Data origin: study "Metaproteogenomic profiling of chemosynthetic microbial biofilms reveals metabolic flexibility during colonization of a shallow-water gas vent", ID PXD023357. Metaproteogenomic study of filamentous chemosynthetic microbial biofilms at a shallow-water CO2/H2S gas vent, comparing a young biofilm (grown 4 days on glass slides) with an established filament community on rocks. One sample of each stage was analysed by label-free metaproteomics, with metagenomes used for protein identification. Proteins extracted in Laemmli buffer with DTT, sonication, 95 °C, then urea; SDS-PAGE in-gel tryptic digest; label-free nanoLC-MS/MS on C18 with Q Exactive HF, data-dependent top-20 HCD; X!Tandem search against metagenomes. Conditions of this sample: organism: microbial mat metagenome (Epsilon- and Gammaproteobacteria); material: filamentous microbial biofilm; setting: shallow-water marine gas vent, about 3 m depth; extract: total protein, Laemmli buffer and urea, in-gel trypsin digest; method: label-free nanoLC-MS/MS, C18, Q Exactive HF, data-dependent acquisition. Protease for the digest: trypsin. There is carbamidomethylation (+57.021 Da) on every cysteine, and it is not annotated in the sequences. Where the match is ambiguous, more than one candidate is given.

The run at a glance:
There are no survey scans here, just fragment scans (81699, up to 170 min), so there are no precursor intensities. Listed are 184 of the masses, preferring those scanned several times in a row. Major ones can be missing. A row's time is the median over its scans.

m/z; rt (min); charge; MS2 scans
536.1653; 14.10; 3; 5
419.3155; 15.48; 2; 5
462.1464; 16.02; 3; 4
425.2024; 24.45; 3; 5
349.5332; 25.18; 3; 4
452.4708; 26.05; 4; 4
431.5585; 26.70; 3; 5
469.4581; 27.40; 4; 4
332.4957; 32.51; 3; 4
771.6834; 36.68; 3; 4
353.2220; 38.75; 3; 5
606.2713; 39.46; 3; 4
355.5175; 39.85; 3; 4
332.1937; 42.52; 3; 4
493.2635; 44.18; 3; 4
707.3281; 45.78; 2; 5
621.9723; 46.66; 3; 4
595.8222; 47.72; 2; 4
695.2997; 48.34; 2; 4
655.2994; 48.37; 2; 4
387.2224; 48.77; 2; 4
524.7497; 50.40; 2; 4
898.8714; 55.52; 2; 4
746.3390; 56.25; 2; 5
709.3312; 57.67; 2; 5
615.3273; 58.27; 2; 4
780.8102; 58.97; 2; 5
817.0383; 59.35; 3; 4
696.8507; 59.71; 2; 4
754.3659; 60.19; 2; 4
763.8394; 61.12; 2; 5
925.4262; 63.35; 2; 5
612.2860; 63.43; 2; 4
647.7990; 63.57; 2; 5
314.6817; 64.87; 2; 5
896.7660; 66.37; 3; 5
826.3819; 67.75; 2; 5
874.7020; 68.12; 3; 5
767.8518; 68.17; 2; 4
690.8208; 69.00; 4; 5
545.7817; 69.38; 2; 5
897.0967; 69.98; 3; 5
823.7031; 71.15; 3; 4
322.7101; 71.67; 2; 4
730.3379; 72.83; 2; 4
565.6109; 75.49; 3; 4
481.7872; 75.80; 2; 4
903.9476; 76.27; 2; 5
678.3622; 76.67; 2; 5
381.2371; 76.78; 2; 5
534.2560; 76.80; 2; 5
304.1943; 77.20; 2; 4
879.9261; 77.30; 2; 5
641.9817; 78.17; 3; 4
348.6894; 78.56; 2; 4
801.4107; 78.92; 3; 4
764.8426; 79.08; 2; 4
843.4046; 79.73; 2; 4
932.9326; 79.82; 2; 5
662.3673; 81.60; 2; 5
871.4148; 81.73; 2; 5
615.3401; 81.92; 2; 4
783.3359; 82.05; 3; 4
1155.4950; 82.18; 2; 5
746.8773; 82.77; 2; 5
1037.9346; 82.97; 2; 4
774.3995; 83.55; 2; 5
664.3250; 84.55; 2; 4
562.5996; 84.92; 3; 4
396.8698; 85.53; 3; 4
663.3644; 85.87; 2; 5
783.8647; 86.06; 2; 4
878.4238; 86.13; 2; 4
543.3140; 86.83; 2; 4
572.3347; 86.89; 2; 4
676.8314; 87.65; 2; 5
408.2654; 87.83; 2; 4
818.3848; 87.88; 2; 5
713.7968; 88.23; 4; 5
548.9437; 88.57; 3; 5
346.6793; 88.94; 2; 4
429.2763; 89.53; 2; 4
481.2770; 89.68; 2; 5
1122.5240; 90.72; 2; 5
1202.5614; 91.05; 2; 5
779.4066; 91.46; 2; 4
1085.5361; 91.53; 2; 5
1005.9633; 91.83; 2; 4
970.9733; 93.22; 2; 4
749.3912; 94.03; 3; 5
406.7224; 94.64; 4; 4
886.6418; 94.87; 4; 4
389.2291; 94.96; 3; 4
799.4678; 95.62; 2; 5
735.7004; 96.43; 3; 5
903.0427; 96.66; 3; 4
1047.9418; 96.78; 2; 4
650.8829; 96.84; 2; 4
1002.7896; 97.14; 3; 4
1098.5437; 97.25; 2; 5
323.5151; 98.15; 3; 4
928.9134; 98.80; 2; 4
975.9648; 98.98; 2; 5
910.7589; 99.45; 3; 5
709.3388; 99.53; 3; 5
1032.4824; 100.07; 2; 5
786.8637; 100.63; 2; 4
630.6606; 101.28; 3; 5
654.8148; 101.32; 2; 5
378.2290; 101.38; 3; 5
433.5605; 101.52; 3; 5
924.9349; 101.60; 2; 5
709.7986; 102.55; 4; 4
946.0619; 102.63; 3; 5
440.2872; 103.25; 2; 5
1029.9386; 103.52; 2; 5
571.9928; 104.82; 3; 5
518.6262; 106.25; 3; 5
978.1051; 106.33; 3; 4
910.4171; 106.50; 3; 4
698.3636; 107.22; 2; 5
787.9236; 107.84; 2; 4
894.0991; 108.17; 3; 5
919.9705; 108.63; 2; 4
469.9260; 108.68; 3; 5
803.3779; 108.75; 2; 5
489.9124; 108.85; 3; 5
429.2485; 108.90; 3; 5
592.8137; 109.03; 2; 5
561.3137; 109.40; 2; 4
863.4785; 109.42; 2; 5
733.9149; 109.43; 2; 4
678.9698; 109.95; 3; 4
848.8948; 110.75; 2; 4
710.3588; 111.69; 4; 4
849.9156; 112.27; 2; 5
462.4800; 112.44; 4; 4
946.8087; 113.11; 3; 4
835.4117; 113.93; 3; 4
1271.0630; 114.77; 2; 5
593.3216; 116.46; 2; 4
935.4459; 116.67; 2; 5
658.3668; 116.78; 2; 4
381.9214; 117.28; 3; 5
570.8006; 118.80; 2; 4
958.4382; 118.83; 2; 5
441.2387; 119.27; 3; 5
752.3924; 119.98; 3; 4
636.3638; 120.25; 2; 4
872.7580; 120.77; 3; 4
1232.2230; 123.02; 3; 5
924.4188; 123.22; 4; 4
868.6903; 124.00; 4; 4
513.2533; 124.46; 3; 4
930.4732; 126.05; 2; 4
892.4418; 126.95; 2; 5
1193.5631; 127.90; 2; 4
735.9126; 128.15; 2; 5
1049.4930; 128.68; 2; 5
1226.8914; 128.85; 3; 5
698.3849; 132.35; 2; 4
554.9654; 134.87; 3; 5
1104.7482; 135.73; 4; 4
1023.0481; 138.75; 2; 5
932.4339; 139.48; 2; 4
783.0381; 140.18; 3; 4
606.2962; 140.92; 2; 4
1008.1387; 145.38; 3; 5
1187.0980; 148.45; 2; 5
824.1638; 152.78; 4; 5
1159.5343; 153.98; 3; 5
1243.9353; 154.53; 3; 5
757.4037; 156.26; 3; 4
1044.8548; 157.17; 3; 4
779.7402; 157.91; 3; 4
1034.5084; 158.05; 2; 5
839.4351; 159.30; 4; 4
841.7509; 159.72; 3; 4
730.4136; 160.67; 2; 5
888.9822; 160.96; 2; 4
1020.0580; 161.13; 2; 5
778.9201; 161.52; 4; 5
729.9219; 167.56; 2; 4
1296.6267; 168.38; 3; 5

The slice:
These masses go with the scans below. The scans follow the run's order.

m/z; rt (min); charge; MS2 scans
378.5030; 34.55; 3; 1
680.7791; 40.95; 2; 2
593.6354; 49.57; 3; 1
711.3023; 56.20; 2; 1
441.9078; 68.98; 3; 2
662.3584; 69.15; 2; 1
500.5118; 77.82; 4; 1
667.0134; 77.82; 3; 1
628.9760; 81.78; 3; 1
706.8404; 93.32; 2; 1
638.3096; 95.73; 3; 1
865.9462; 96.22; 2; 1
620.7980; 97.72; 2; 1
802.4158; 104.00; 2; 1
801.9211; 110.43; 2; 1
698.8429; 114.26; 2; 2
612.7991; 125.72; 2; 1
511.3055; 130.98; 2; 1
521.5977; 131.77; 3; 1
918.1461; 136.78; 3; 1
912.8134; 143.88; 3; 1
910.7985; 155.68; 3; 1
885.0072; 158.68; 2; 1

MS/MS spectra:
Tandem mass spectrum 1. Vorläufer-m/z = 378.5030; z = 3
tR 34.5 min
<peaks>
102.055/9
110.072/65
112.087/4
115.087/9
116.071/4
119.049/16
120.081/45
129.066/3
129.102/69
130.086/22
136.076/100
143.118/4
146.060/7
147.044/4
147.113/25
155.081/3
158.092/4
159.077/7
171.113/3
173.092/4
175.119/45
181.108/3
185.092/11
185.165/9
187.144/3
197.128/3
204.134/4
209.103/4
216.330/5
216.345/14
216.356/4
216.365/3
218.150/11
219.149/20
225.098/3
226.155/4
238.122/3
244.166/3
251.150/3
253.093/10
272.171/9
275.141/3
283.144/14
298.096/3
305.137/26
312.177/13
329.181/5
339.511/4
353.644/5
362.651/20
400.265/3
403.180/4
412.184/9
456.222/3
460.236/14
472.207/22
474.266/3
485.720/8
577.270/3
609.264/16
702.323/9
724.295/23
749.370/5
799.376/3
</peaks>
Fragment ions:
175.12  y1 +R
312.18  y2 +H
472.21  y3 +C
609.26  y4 +H
305.14  y4++
724.30  y5 +D
362.65  y5++
412.18  y6++ +V
485.72  y7++ +F
158.09  y1-NH3
353.64  y5-H2O++
403.18  y6-H2O++
283.14  a2
225.10  DH-CO internal
253.09  DH internal
298.10  HC internal
110.07  imm H
112.09  imm R-NH3
120.08  imm F
136.08  imm Y
Peptide candidates: {"YFVDHCHR": 0.99}

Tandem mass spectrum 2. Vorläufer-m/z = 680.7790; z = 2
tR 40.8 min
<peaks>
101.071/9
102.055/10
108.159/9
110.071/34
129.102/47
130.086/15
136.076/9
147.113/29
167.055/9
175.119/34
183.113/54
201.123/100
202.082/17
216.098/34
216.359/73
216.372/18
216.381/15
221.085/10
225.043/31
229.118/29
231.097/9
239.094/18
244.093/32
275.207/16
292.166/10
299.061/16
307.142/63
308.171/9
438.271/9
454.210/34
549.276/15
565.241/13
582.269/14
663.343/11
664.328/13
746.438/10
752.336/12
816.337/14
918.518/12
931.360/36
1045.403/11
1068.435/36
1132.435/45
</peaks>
Fragment ions:
147.11  y1 +K
307.14  y2 +C
454.21  y3 +F
582.27  y4 +Q
816.34  y6 +SM[+15.9949]
931.36  y7 +D
1045.40  y8 +N
1132.44  y9 +S
229.12  b2 +EV
129.10  y1-H2O
130.09  y1-NH3
565.24  y4-NH3
752.34  y6-CH4SO
1068.44  y9-CH4SO
102.06  a1
201.12  a2
101.07  imm Q
Peptide candidates: {"EVSNDSM[+15.9949]QFCK": 0.99}

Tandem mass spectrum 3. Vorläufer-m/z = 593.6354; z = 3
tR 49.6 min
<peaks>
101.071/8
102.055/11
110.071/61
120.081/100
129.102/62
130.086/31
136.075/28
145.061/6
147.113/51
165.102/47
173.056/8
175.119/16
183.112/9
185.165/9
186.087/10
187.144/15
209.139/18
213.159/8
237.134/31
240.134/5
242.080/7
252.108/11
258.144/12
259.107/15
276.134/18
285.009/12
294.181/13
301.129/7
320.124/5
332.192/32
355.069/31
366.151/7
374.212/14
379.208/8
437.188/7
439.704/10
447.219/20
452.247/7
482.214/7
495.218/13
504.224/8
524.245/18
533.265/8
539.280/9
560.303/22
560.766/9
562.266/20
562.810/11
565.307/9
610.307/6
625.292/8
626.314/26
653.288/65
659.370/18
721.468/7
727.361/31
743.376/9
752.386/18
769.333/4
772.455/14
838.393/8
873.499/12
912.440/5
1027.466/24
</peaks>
Fragment ions:
147.11  y1 +K
332.19  y3 +GQ
447.22  y4 +D
560.30  y5 +I
659.37  y6 +V
772.46  y7 +L
873.50  y8 +T
752.39  y15++
276.13  b2 +FQ
769.33  b8
504.22  b10++ +HT
560.77  b11++ +L
610.31  b12++ +V
129.10  y1-H2O
130.09  y1-NH3
258.14  y2-NH3
743.38  y15-H2O++
259.11  b2-NH3
495.22  b10-H2O++
145.06  DG-CO internal
173.06  DG internal
185.17  LV-CO internal
186.09  QG internal
213.16  LV internal
252.11  HN internal
366.15  GGHN internal
101.07  imm Q
110.07  imm H
120.08  imm F
Peptide candidates: {"FQGGHNAGHTLVIDGQK": 0.99}

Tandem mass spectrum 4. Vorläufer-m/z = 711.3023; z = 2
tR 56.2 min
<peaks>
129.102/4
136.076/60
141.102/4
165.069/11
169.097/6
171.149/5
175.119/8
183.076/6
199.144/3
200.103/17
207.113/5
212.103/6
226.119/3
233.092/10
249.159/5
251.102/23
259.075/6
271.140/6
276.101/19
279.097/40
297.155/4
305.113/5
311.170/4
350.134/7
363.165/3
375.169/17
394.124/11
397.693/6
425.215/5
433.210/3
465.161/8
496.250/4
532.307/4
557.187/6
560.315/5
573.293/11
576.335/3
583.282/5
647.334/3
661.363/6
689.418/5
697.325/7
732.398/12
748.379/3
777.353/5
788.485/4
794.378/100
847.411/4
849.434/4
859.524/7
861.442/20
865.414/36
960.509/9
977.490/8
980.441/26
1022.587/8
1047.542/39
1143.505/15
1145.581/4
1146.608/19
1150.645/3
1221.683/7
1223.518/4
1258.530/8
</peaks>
Fragment ions:
175.12  y1 +R
425.22  y3 +SY
496.25  y4 +A
583.28  y5 +S
697.33  y6 +N
794.38  y7 +P
397.69  y7++
865.41  y8 +A
433.21  y8++
980.44  y9 +D
1143.51  y10 +Y
1258.53  y11 +D
279.10  b2 +YD
557.19  b4 +YD
777.35  y7-NH3
847.41  y8-H2O
251.10  a2
141.10  AP-CO internal
169.10  AP internal
212.10  PN internal
350.13  YDA internal
394.12  DYD internal
465.16  DYDA internal
136.08  imm Y
Peptide candidates: {"YDYDAPNSASYR": 0.99}

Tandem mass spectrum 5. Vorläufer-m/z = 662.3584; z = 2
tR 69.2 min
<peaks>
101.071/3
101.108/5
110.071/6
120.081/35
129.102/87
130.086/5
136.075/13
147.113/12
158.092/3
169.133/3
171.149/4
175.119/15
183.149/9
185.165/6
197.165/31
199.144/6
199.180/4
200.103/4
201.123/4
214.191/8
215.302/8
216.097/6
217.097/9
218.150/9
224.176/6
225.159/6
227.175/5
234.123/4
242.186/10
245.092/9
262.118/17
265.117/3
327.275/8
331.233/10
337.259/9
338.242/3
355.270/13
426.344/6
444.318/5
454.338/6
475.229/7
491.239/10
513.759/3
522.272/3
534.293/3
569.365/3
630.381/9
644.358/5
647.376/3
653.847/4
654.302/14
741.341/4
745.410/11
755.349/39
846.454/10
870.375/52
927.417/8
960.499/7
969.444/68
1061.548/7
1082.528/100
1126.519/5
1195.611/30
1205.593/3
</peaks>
Fragment ions:
175.12  y1 +R
491.24  y5
654.30  y6 +Y
755.35  y7 +T
870.38  y8 +D
969.44  y9 +V
1082.53  y10 +I
1195.61  y11 +I
242.19  b2 +KI
355.27  b3 +I
454.34  b4 +V
569.37  b5 +D
158.09  y1-NH3
224.18  b2-H2O
225.16  b2-NH3
337.26  b3-H2O
338.24  b3-NH3
101.11  a1
214.19  a2
327.28  a3
426.34  a4
653.85  precursor-NH3++
199.18  II-CO internal
227.18  II internal
265.12  TY internal
136.08  imm Y
Peptide candidates: {"KIIVDTYGGMAR": 0.99}

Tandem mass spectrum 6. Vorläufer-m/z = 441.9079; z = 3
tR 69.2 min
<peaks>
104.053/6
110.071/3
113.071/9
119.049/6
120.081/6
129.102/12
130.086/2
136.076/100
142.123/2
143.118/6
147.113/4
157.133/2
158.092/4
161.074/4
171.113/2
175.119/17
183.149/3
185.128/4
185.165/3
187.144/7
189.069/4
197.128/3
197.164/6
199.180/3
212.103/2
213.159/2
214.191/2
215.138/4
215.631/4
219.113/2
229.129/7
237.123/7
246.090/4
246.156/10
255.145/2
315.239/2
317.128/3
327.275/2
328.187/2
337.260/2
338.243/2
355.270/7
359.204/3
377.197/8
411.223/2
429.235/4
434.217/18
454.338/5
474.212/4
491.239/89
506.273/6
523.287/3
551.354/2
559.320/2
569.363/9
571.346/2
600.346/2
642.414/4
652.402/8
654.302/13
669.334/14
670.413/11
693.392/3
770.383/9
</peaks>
The same neutral mass as scan 5, in a different charge state and at about the same time. Recurring here: scan 5's b3, b4, b5, y1, y5 and y6.
Fragment ions:
175.12  y1 +R
246.16  y2 +A
377.20  y3 +M
434.22  y4 +G
491.24  y5 +G
654.30  y6 +Y
355.27  b3 +KII
454.34  b4 +V
569.36  b5 +D
670.41  b6 +T
158.09  y1-NH3
229.13  y2-NH3
474.21  y5-NH3
337.26  b3-H2O
338.24  b3-NH3
551.35  b5-H2O
652.40  b6-H2O
214.19  a2
327.28  a3
642.41  a6
161.07  GM-CO internal
185.17  IV-CO internal
189.07  GM internal
213.16  IV internal
246.09  GGM internal
317.13  GGMA internal
328.19  IVD internal
429.24  IVDT internal
104.05  imm M
136.08  imm Y
Peptide candidates: {"KIIVDTYGGMAR": 0.99}

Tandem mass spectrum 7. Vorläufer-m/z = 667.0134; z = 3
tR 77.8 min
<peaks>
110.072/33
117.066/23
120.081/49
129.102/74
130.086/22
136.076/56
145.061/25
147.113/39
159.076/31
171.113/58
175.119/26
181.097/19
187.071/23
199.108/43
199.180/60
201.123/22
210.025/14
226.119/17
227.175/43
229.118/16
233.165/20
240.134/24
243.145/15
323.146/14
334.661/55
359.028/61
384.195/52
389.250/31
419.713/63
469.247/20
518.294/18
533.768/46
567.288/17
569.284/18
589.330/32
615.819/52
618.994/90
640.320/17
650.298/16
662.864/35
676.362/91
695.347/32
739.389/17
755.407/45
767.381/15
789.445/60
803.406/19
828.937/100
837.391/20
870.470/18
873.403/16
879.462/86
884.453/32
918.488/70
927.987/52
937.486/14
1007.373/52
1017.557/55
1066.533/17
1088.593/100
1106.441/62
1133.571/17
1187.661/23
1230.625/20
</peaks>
Fragment ions:
147.11  y1 +K
389.25  y3 +NK
518.29  y4 +E
589.33  y5 +A
676.36  y6 +S
789.45  y7 +L
918.49  y8 +E
1017.56  y9 +V
1088.59  y10 +A
1187.66  y11 +V
662.86  y12++ +H
755.41  y14++ +GQ
828.94  y15++ +F
879.46  y16++ +T
927.99  y17++ +P
618.99  y17+++
145.06  b2 +GS
129.10  y1-H2O
130.09  y1-NH3
117.07  a2
159.08  SA internal
171.11  VA internal
181.10  PT-H2O internal
199.11  PT internal
201.12  LS internal
229.12  VE internal
243.15  NK internal
323.15  GQH internal
110.07  imm H
120.08  imm F
Peptide candidates: {"GSPTFGQHVAVELSAENKK": 0.99}

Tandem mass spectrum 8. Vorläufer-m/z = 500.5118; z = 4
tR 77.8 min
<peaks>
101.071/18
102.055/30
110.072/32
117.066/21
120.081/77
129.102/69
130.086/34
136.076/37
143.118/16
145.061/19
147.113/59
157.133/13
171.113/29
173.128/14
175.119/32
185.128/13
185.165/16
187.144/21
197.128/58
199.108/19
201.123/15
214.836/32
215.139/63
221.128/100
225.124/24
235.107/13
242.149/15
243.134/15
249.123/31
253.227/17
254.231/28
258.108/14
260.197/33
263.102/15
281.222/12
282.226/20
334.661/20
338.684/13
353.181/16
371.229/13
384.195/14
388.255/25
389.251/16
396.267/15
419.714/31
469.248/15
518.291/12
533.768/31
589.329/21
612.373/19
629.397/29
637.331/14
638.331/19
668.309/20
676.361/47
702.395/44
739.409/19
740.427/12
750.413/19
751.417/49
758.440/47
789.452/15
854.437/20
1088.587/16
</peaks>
The same neutral mass as scan 7, at another charge and at about the same time. Recurring here: scan 7's b2, y1, y3, y4, y5, y6, y7 and y10.
Fragment ions:
147.11  y1 +K
389.25  y3 +NK
518.29  y4 +E
589.33  y5 +A
676.36  y6 +S
338.68  y6++
789.45  y7 +L
1088.59  y10 +AVE
145.06  b2 +GS
129.10  y1-H2O
130.09  y1-NH3
117.07  a2
668.31  PTFGQH internal
101.07  imm Q
102.06  imm E
110.07  imm H
120.08  imm F
Peptide candidates: {"GSPTFGQHVAVELSAENKK": 0.90}

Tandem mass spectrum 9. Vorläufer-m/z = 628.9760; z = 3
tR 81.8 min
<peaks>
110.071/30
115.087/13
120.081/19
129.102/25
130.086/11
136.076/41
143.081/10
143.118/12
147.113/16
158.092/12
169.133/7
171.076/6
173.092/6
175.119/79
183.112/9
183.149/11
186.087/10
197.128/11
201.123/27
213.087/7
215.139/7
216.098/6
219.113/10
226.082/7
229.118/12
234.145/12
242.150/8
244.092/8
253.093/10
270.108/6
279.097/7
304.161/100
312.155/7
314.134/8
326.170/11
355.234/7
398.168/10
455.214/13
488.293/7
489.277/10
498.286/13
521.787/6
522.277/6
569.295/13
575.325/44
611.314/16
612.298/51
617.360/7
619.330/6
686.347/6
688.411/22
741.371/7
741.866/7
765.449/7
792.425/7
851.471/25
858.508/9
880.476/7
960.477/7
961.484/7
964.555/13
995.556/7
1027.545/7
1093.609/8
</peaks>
Fragment ions:
175.12  y1 +R
488.29  y4 +ANK
575.33  y5 +S
688.41  y6 +I
851.47  y7 +Y
964.56  y8 +L
1093.61  y9 +E
686.35  y11++ +DY
143.08  b2 +AA
158.09  y1-NH3
741.37  y12-H2O++
741.87  y12-NH3++
115.09  a2
136.08  imm Y
Peptide candidates: {"AANEQDYELYISANKR": 0.99}

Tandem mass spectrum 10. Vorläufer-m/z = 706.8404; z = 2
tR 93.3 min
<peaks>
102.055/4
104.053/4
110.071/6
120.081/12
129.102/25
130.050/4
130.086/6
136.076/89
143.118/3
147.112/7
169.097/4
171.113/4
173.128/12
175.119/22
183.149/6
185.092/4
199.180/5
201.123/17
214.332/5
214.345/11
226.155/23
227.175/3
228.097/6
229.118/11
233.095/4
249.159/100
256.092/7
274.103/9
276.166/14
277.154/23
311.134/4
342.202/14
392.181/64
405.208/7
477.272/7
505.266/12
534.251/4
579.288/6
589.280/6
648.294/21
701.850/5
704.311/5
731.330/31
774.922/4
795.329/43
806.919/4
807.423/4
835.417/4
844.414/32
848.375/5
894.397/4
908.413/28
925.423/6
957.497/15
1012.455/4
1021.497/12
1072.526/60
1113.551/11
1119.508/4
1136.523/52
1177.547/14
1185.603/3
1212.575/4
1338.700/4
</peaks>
Fragment ions: none
Peptide candidates: none found

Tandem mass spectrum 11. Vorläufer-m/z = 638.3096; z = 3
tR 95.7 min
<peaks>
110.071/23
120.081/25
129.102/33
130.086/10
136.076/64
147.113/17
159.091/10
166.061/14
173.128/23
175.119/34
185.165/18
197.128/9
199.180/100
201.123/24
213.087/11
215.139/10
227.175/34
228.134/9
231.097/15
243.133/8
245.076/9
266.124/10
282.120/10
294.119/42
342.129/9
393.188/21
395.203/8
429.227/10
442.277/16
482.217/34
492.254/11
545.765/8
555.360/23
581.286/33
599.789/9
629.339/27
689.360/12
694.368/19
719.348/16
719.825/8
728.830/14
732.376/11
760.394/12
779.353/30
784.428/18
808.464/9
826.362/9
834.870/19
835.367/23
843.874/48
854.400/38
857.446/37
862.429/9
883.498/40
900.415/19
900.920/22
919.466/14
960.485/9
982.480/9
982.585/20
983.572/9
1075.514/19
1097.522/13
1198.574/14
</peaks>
Fragment ions:
175.12  y1 +R
482.22  y3 +FC
581.29  y4 +V
694.37  y5 +I
854.40  y6 +C
1097.52  y8 +N[+0.9840]K
1198.57  y9 +T
599.79  y9++
728.83  y11++ +EE
779.35  y12++ +T
843.87  y13++ +E
900.42  y14++ +L
227.18  b2 +LL
719.83  y11-H2O++
834.87  y13-H2O++
835.37  y13-NH3++
199.18  a2
213.09  ET-H2O internal
215.14  LE-CO internal
231.10  ET internal
243.13  LE internal
120.08  imm F
900.92  y14++ 13C
Peptide candidates: {"LLETEETN[+0.9840]KCIVFCR": 0.99}

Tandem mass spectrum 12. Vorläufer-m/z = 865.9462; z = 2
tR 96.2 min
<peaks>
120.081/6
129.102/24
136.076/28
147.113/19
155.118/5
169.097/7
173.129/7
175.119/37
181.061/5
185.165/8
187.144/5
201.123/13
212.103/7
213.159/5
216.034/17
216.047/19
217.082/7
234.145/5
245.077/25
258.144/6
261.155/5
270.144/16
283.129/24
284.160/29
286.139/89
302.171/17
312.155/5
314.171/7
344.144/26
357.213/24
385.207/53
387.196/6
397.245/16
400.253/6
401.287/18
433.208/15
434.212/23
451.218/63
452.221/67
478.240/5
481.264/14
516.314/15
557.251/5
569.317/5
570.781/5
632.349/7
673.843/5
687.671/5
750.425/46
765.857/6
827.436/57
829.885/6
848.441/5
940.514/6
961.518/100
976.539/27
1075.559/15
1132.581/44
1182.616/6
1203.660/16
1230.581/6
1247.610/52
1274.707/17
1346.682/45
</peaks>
Fragment ions: none
Peptide candidates: no reliable match

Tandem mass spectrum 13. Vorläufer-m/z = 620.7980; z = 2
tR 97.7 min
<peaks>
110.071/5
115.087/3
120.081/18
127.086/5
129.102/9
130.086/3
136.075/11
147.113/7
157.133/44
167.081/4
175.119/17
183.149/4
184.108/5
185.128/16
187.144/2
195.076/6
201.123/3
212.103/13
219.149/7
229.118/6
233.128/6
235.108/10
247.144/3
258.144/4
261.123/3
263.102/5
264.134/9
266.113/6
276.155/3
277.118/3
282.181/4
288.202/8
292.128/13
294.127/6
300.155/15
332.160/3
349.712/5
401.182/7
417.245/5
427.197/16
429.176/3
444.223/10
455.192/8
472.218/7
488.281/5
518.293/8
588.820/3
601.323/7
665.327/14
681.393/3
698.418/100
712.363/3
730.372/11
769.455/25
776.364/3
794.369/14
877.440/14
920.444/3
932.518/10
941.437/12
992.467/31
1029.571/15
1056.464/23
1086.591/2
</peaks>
Fragment ions:
175.12  y1 +R
288.20  y2 +L
417.25  y3 +E
518.29  y4 +T
665.33  y5 +M[+15.9949]
794.37  y6 +E
941.44  y7 +F
1056.46  y8 +D
185.13  b2 +AL
300.16  b3 +D
730.37  y6-CH4SO
776.36  y6-H2O
877.44  y7-CH4SO
992.47  y8-CH4SO
157.13  a2
120.08  imm F
Peptide candidates: {"ALDFEM[+15.9949]TELR": 0.99}

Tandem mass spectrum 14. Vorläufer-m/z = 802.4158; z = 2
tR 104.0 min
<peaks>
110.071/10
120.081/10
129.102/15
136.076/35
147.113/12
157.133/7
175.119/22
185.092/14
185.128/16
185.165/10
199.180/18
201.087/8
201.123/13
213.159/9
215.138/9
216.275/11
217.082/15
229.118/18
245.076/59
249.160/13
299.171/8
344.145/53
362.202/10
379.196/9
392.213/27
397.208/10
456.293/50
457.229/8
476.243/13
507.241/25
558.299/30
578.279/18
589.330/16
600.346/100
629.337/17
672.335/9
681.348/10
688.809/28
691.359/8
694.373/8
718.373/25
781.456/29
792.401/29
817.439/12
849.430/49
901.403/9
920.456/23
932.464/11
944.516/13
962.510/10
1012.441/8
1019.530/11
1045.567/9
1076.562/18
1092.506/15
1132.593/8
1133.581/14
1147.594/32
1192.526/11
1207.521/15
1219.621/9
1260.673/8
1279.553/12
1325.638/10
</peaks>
Fragment ions:
147.11  y1 +K
392.21  y4 +SGT
507.24  y5 +N[+0.9840]
578.28  y6 +A
691.36  y7 +I
849.43  y9 +GT
962.51  y10 +I
1076.56  y11 +N
1147.59  y12 +A
1260.67  y13 +I
245.08  b2 +DE
344.15  b3 +V
457.23  b4 +I
129.10  y1-H2O
217.08  a2
299.17  IAN internal
Peptide candidates: {"DEVIANIGTIAN[+0.9840]SGTK": 0.99}

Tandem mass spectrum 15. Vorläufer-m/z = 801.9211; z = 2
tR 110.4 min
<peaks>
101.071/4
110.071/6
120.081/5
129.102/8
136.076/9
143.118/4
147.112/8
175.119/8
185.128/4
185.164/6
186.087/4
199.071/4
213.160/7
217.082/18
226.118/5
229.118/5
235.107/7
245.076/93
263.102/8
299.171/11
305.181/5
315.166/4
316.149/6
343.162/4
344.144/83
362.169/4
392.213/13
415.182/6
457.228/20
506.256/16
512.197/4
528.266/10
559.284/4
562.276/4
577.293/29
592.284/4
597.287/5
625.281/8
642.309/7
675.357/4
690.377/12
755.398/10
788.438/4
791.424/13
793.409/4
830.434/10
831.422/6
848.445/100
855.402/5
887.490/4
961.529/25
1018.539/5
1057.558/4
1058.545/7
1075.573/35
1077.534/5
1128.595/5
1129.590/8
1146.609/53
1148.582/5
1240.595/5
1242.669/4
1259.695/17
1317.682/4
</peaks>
Relative to scan 14, the neutral mass is about 0.99 Da lighter. The peaks in common include scan 14's b2, b3, b4, y1 and y4. Moved by the same mass: that scan's y5 to 506.26, y6 to 577.29, y7 to 690.38, y9 to 848.45, y10 to 961.53.
Fragment ions:
147.11  y1 +K
305.18  y3 +GT
392.21  y4 +S
506.26  y5 +N
577.29  y6 +A
690.38  y7 +I
791.42  y8 +T
848.45  y9 +G
961.53  y10 +I
1075.57  y11 +N
1146.61  y12 +A
1259.70  y13 +I
245.08  b2 +DE
344.14  b3 +V
457.23  b4 +I
528.27  b5 +A
642.31  b6 +N
755.40  b7 +I
129.10  y1-H2O
559.28  y6-H2O
830.43  y9-H2O
831.42  y9-NH3
1057.56  y11-H2O
1058.55  y11-NH3
1128.60  y12-H2O
1129.59  y12-NH3
1242.67  y13-NH3
625.28  b6-NH3
217.08  a2
316.15  a3
793.41  precursor-NH3++
185.13  IA internal
185.16  VI-CO internal
186.09  AN internal
213.16  VI internal
229.12  EV internal
299.17  IAN internal
Peptide candidates: {"DEVIANIGTIANSGTK": 0.99}

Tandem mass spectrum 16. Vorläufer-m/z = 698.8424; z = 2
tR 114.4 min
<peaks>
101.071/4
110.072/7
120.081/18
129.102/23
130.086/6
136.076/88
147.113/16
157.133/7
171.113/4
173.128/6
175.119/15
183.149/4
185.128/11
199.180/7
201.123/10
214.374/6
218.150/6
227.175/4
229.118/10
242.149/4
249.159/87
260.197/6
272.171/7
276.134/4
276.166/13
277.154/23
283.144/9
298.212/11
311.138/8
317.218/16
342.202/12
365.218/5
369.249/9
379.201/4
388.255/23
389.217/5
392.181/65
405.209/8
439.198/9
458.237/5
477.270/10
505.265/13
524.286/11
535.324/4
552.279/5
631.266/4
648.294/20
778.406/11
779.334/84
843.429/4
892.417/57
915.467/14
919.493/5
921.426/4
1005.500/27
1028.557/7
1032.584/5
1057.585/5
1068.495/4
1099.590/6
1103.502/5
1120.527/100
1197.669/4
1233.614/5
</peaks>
Fragment ions: none
Peptide candidates: no peptide assigned

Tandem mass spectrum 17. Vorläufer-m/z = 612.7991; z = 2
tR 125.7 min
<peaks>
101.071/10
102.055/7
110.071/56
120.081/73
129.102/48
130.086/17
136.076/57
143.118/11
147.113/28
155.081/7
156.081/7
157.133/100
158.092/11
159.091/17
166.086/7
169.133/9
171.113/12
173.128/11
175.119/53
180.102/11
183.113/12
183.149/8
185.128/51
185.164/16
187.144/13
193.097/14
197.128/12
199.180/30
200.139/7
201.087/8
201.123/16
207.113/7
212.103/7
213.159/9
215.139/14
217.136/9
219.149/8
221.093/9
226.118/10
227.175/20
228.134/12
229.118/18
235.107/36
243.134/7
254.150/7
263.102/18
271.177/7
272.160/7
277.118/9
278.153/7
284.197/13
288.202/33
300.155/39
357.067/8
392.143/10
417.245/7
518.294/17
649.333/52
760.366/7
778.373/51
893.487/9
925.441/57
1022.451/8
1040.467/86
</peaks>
Compared with scan 13, this peptide measures about 16.00 Da lighter. Shared peaks include that scan's b2, b3, y1, y2, y3 and y4. Shifted by that mass: scan 13's y5 to 649.33, y6 to 778.37, y7 to 925.44, y8 to 1040.47.
Fragment ions:
175.12  y1 +R
288.20  y2 +L
417.25  y3 +E
518.29  y4 +T
649.33  y5 +M
778.37  y6 +E
925.44  y7 +F
1040.47  y8 +D
185.13  b2 +AL
300.16  b3 +D
158.09  y1-NH3
271.18  y2-NH3
760.37  y6-H2O
1022.45  y8-H2O
157.13  a2
272.16  a3
201.12  LD-CO internal
215.14  EL-CO internal
229.12  LD internal
235.11  DF-CO internal
243.13  EL internal
263.10  DF internal
277.12  FE internal
392.14  DFE internal
102.06  imm E
120.08  imm F
Peptide candidates: {"ALDFEMTELR": 0.99}

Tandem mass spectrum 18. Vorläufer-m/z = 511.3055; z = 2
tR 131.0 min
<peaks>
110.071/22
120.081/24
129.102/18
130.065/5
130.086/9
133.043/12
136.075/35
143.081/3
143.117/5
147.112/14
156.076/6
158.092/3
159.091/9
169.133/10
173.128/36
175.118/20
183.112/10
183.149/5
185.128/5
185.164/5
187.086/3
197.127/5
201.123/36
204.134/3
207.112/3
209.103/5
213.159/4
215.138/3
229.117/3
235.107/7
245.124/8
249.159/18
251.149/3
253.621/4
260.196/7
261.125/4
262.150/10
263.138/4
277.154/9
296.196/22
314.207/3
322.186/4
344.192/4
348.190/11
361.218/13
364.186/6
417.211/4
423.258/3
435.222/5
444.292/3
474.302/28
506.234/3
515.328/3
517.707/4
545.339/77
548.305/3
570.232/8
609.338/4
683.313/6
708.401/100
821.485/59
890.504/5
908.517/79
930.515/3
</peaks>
Fragment ions:
175.12  y1 +R
262.15  y2 +S
361.22  y3 +V
474.30  y4 +L
545.34  y5 +A
708.40  y6 +Y
821.49  y7 +L
908.52  y8 +S
201.12  b2 +IS
314.21  b3 +L
548.31  b5 +YA
158.09  y1-NH3
245.12  y2-NH3
344.19  y3-NH3
890.50  y8-H2O
183.11  b2-H2O
296.20  b3-H2O
173.13  a2
185.13  AL internal
185.16  LV-CO internal
207.11  YA-CO internal
213.16  LV internal
235.11  YA internal
249.16  LY-CO internal
277.15  LY internal
348.19  LYA internal
364.19  SLY internal
435.22  SLYA internal
136.08  imm Y
Peptide candidates: {"ISLYALVSR": 0.99}

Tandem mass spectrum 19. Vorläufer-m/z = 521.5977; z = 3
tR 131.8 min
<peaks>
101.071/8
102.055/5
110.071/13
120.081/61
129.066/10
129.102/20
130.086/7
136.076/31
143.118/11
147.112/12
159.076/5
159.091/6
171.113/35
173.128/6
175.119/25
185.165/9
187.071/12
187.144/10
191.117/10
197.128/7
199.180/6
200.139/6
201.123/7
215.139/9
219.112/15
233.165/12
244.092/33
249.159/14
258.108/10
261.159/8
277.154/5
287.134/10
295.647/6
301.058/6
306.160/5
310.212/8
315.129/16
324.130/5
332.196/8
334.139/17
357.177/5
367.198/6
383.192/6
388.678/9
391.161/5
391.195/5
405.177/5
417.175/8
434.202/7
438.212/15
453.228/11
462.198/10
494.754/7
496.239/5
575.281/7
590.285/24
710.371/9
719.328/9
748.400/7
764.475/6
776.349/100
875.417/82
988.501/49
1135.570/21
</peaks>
Fragment ions:
175.12  y1 +R
306.16  y2 +M
453.23  y3 +F
590.29  y4 +H
295.65  y4++
719.33  y5 +E
776.35  y6 +G
388.68  y6++
875.42  y7 +V
438.21  y7++
988.50  y8 +L
494.75  y8++
1135.57  y9 +F
171.11  b2 +IG
357.18  b4 +AD
575.28  b6 +AF
287.13  y4-NH3++
143.12  a2
101.07  GA-CO internal
129.07  GA internal
159.08  AD-CO internal
187.07  AD internal
191.12  AF-CO internal
219.11  AF internal
233.17  FL-CO internal
244.09  GAD internal
258.11  ADA internal
261.16  FL internal
315.13  GADA internal
324.13  GEH internal
332.20  AFL internal
334.14  DAF internal
405.18  ADAF internal
102.06  imm E
110.07  imm H
120.08  imm F
Peptide candidates: {"IGADAFLVGEHFMR": 0.99}

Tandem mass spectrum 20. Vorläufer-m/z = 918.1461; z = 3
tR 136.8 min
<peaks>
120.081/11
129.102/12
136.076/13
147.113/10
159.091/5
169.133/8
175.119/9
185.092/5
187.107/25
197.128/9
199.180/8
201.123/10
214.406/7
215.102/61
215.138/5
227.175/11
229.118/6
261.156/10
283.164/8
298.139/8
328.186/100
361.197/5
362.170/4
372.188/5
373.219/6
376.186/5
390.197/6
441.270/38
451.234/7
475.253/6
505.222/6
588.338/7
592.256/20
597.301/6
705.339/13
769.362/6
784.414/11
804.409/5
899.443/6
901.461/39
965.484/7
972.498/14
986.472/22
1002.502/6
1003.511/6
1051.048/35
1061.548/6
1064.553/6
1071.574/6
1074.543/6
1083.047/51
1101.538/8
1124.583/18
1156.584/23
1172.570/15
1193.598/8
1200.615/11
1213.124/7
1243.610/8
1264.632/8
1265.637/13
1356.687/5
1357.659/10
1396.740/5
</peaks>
Fragment ions:
147.11  y1 +K
261.16  y2 +N
390.20  y3 +E
505.22  y4 +D
592.26  y5 +S
705.34  y6 +I
804.41  y7 +V
901.46  y8 +P
451.23  y8++
972.50  y9 +A
1101.54  y10 +E
1200.62  y11 +V
1396.74  y13 +PV
1083.05  y20++
1156.58  y21++ +F
1213.12  y22++ +L
215.10  b2 +DV
328.19  b3 +L
441.27  b4 +L
588.34  b5 +F
1356.69  b12
129.10  y1-H2O
372.19  y3-H2O
1051.05  y20-CH4SO++
1074.54  y20-NH3++
1124.58  y21-CH4SO++
187.11  a2
169.13  PV-CO internal
197.13  PV internal
199.18  LL-CO internal
201.12  IS internal
227.18  LL internal
229.12  VE internal
298.14  PEA internal
120.08  imm F
Peptide candidates: {"DVLLFPAM[+15.9949]RPEAPVVEAPVISDENK": 0.99}

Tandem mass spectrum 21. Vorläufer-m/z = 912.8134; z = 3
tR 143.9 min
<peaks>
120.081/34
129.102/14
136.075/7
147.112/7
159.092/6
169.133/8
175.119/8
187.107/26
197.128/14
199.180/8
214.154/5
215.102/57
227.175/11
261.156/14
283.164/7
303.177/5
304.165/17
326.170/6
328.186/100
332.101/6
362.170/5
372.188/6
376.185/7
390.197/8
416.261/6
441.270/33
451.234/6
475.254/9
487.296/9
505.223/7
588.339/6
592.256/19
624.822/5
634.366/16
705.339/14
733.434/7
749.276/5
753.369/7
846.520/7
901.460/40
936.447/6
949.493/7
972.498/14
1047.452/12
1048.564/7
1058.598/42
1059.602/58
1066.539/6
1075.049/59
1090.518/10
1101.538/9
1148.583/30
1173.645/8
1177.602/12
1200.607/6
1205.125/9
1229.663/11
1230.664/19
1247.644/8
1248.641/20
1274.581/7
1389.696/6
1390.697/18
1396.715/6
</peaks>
Relative to scan 20, the neutral mass is about 16.00 Da lighter. Shared peaks include that scan's y4, y5, y6, y8, y8++, y9, y10 and y11. Moved by the same mass, divided by the ion's charge: scan 20's y20++ to 1075.05, y21++ to 1148.58, y22++ to 1205.13.
Fragment ions:
147.11  y1 +K
261.16  y2 +N
390.20  y3 +E
505.22  y4 +D
592.26  y5 +S
705.34  y6 +I
901.46  y8 +PV
451.23  y8++
972.50  y9 +A
1101.54  y10 +E
1200.61  y11 +V
1075.05  y20++
1148.58  y21++ +F
1205.13  y22++ +L
215.10  b2 +DV
328.19  b3 +L
441.27  b4 +L
588.34  b5 +F
129.10  y1-H2O
372.19  y3-H2O
1066.54  y20-NH3++
187.11  a2
169.13  PV-CO internal
197.13  PV internal
199.18  LL-CO internal
227.18  LL internal
120.08  imm F
Peptide candidates: {"DVLLFPAMRPEAPVVEAPVISDENK": 0.99}

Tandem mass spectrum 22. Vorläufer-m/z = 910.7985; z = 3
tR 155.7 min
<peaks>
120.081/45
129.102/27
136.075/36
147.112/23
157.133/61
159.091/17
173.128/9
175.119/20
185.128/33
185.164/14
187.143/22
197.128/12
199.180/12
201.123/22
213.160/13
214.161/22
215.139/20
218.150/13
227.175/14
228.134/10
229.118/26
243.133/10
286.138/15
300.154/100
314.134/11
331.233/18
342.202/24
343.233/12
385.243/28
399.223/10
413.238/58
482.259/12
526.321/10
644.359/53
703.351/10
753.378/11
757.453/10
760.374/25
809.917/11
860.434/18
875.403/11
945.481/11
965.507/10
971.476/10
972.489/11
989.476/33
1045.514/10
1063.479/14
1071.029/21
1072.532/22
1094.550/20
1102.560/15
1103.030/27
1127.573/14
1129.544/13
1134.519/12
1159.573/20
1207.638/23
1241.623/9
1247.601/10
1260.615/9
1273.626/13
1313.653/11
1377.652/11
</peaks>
Fragment ions:
147.11  y1 +K
218.15  y2 +A
331.23  y3 +L
644.36  y6 +PTD
860.43  y8 +SE
989.48  y9 +E
1102.56  y10 +I
1377.65  y12 +M[+15.9949]Q
753.38  y13++ +K
809.92  y14++ +L
945.48  y17++ +AAE
1045.51  y19++ +EA
1103.03  y20++ +D
1159.57  y21++ +I
1273.63  y23++ +DL
185.13  b2 +AI
300.15  b3 +D
413.24  b4 +L
526.32  b5 +I
129.10  y1-H2O
201.12  y2-NH3
1313.65  y12-CH4SO
972.49  y18-NH3++
1071.03  y20-CH4SO++
1127.57  y21-CH4SO++
1241.62  y23-CH4SO++
157.13  a2
385.24  a4
199.18  LI-CO internal
215.14  EL-CO internal
227.18  LI internal
229.12  ID internal
243.13  EL internal
314.13  SEP internal
342.20  IDL internal
Peptide candidates: {"AIDLIDEAAAELKM[+15.9949]QIESEPTDLAK": 0.99}

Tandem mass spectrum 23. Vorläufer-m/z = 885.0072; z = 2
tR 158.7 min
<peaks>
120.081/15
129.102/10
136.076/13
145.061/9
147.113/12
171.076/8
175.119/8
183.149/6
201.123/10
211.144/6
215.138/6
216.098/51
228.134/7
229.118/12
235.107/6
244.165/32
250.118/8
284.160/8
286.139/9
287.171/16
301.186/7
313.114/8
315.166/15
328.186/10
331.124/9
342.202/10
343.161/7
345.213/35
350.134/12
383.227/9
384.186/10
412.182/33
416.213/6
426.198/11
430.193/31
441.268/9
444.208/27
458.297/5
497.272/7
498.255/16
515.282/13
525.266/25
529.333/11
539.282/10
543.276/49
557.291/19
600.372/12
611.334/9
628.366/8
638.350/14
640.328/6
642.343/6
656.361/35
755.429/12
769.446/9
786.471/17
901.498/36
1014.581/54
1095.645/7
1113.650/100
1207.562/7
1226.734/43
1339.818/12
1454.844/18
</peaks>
Fragment ions:
147.11  y1 +K
244.17  y2 +P
345.21  y3 +T
458.30  y4 +L
529.33  y5 +A
600.37  y6 +A
786.47  y8 +SV
901.50  y9 +D
1014.58  y10 +I
1113.65  y11 +V
1226.73  y12 +I
1339.82  y13 +L
1454.84  y14 +D
145.06  b2 +SG
216.10  b3 +A
315.17  b4 +V
430.19  b5 +D
543.28  b6 +L
656.36  b7 +I
755.43  b8 +V
129.10  y1-H2O
328.19  y3-NH3
441.27  y4-NH3
769.45  y8-NH3
1095.65  y11-H2O
412.18  b5-H2O
525.27  b6-H2O
638.35  b7-H2O
287.17  a4
515.28  a6
628.37  a7
201.12  DL-CO internal
215.14  LT internal
228.13  GAV internal
229.12  DL internal
286.14  AVD internal
342.20  DLI internal
343.16  GAVD internal
383.23  ALTP internal
Peptide candidates: {"SGAVDLIVIDSVAALTPK": 0.99}

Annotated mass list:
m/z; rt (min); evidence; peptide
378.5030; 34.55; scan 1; YFVDHCHR
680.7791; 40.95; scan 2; EVSNDSM[+15.9949]QFCK
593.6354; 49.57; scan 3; FQGGHNAGHTLVIDGQK
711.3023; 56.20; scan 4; YDYDAPNSASYR
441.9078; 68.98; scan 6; KIIVDTYGGMAR
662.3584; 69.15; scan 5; KIIVDTYGGMAR
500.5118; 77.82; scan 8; GSPTFGQHVAVELSAENKK
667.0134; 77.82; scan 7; GSPTFGQHVAVELSAENKK
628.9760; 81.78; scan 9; AANEQDYELYISANKR
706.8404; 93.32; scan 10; unknown
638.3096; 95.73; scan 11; LLETEETN[+0.9840]KCIVFCR
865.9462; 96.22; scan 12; unknown
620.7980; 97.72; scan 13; ALDFEM[+15.9949]TELR
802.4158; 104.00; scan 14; DEVIANIGTIAN[+0.9840]SGTK
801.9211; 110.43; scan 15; DEVIANIGTIANSGTK
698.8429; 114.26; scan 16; unknown
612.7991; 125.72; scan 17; ALDFEMTELR
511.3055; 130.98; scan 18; ISLYALVSR
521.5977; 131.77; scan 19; IGADAFLVGEHFMR
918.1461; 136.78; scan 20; DVLLFPAM[+15.9949]RPEAPVVEAPVISDENK
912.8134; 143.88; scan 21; DVLLFPAMRPEAPVVEAPVISDENK
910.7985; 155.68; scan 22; AIDLIDEAAAELKM[+15.9949]QIESEPTDLAK
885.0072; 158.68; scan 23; SGAVDLIVIDSVAALTPK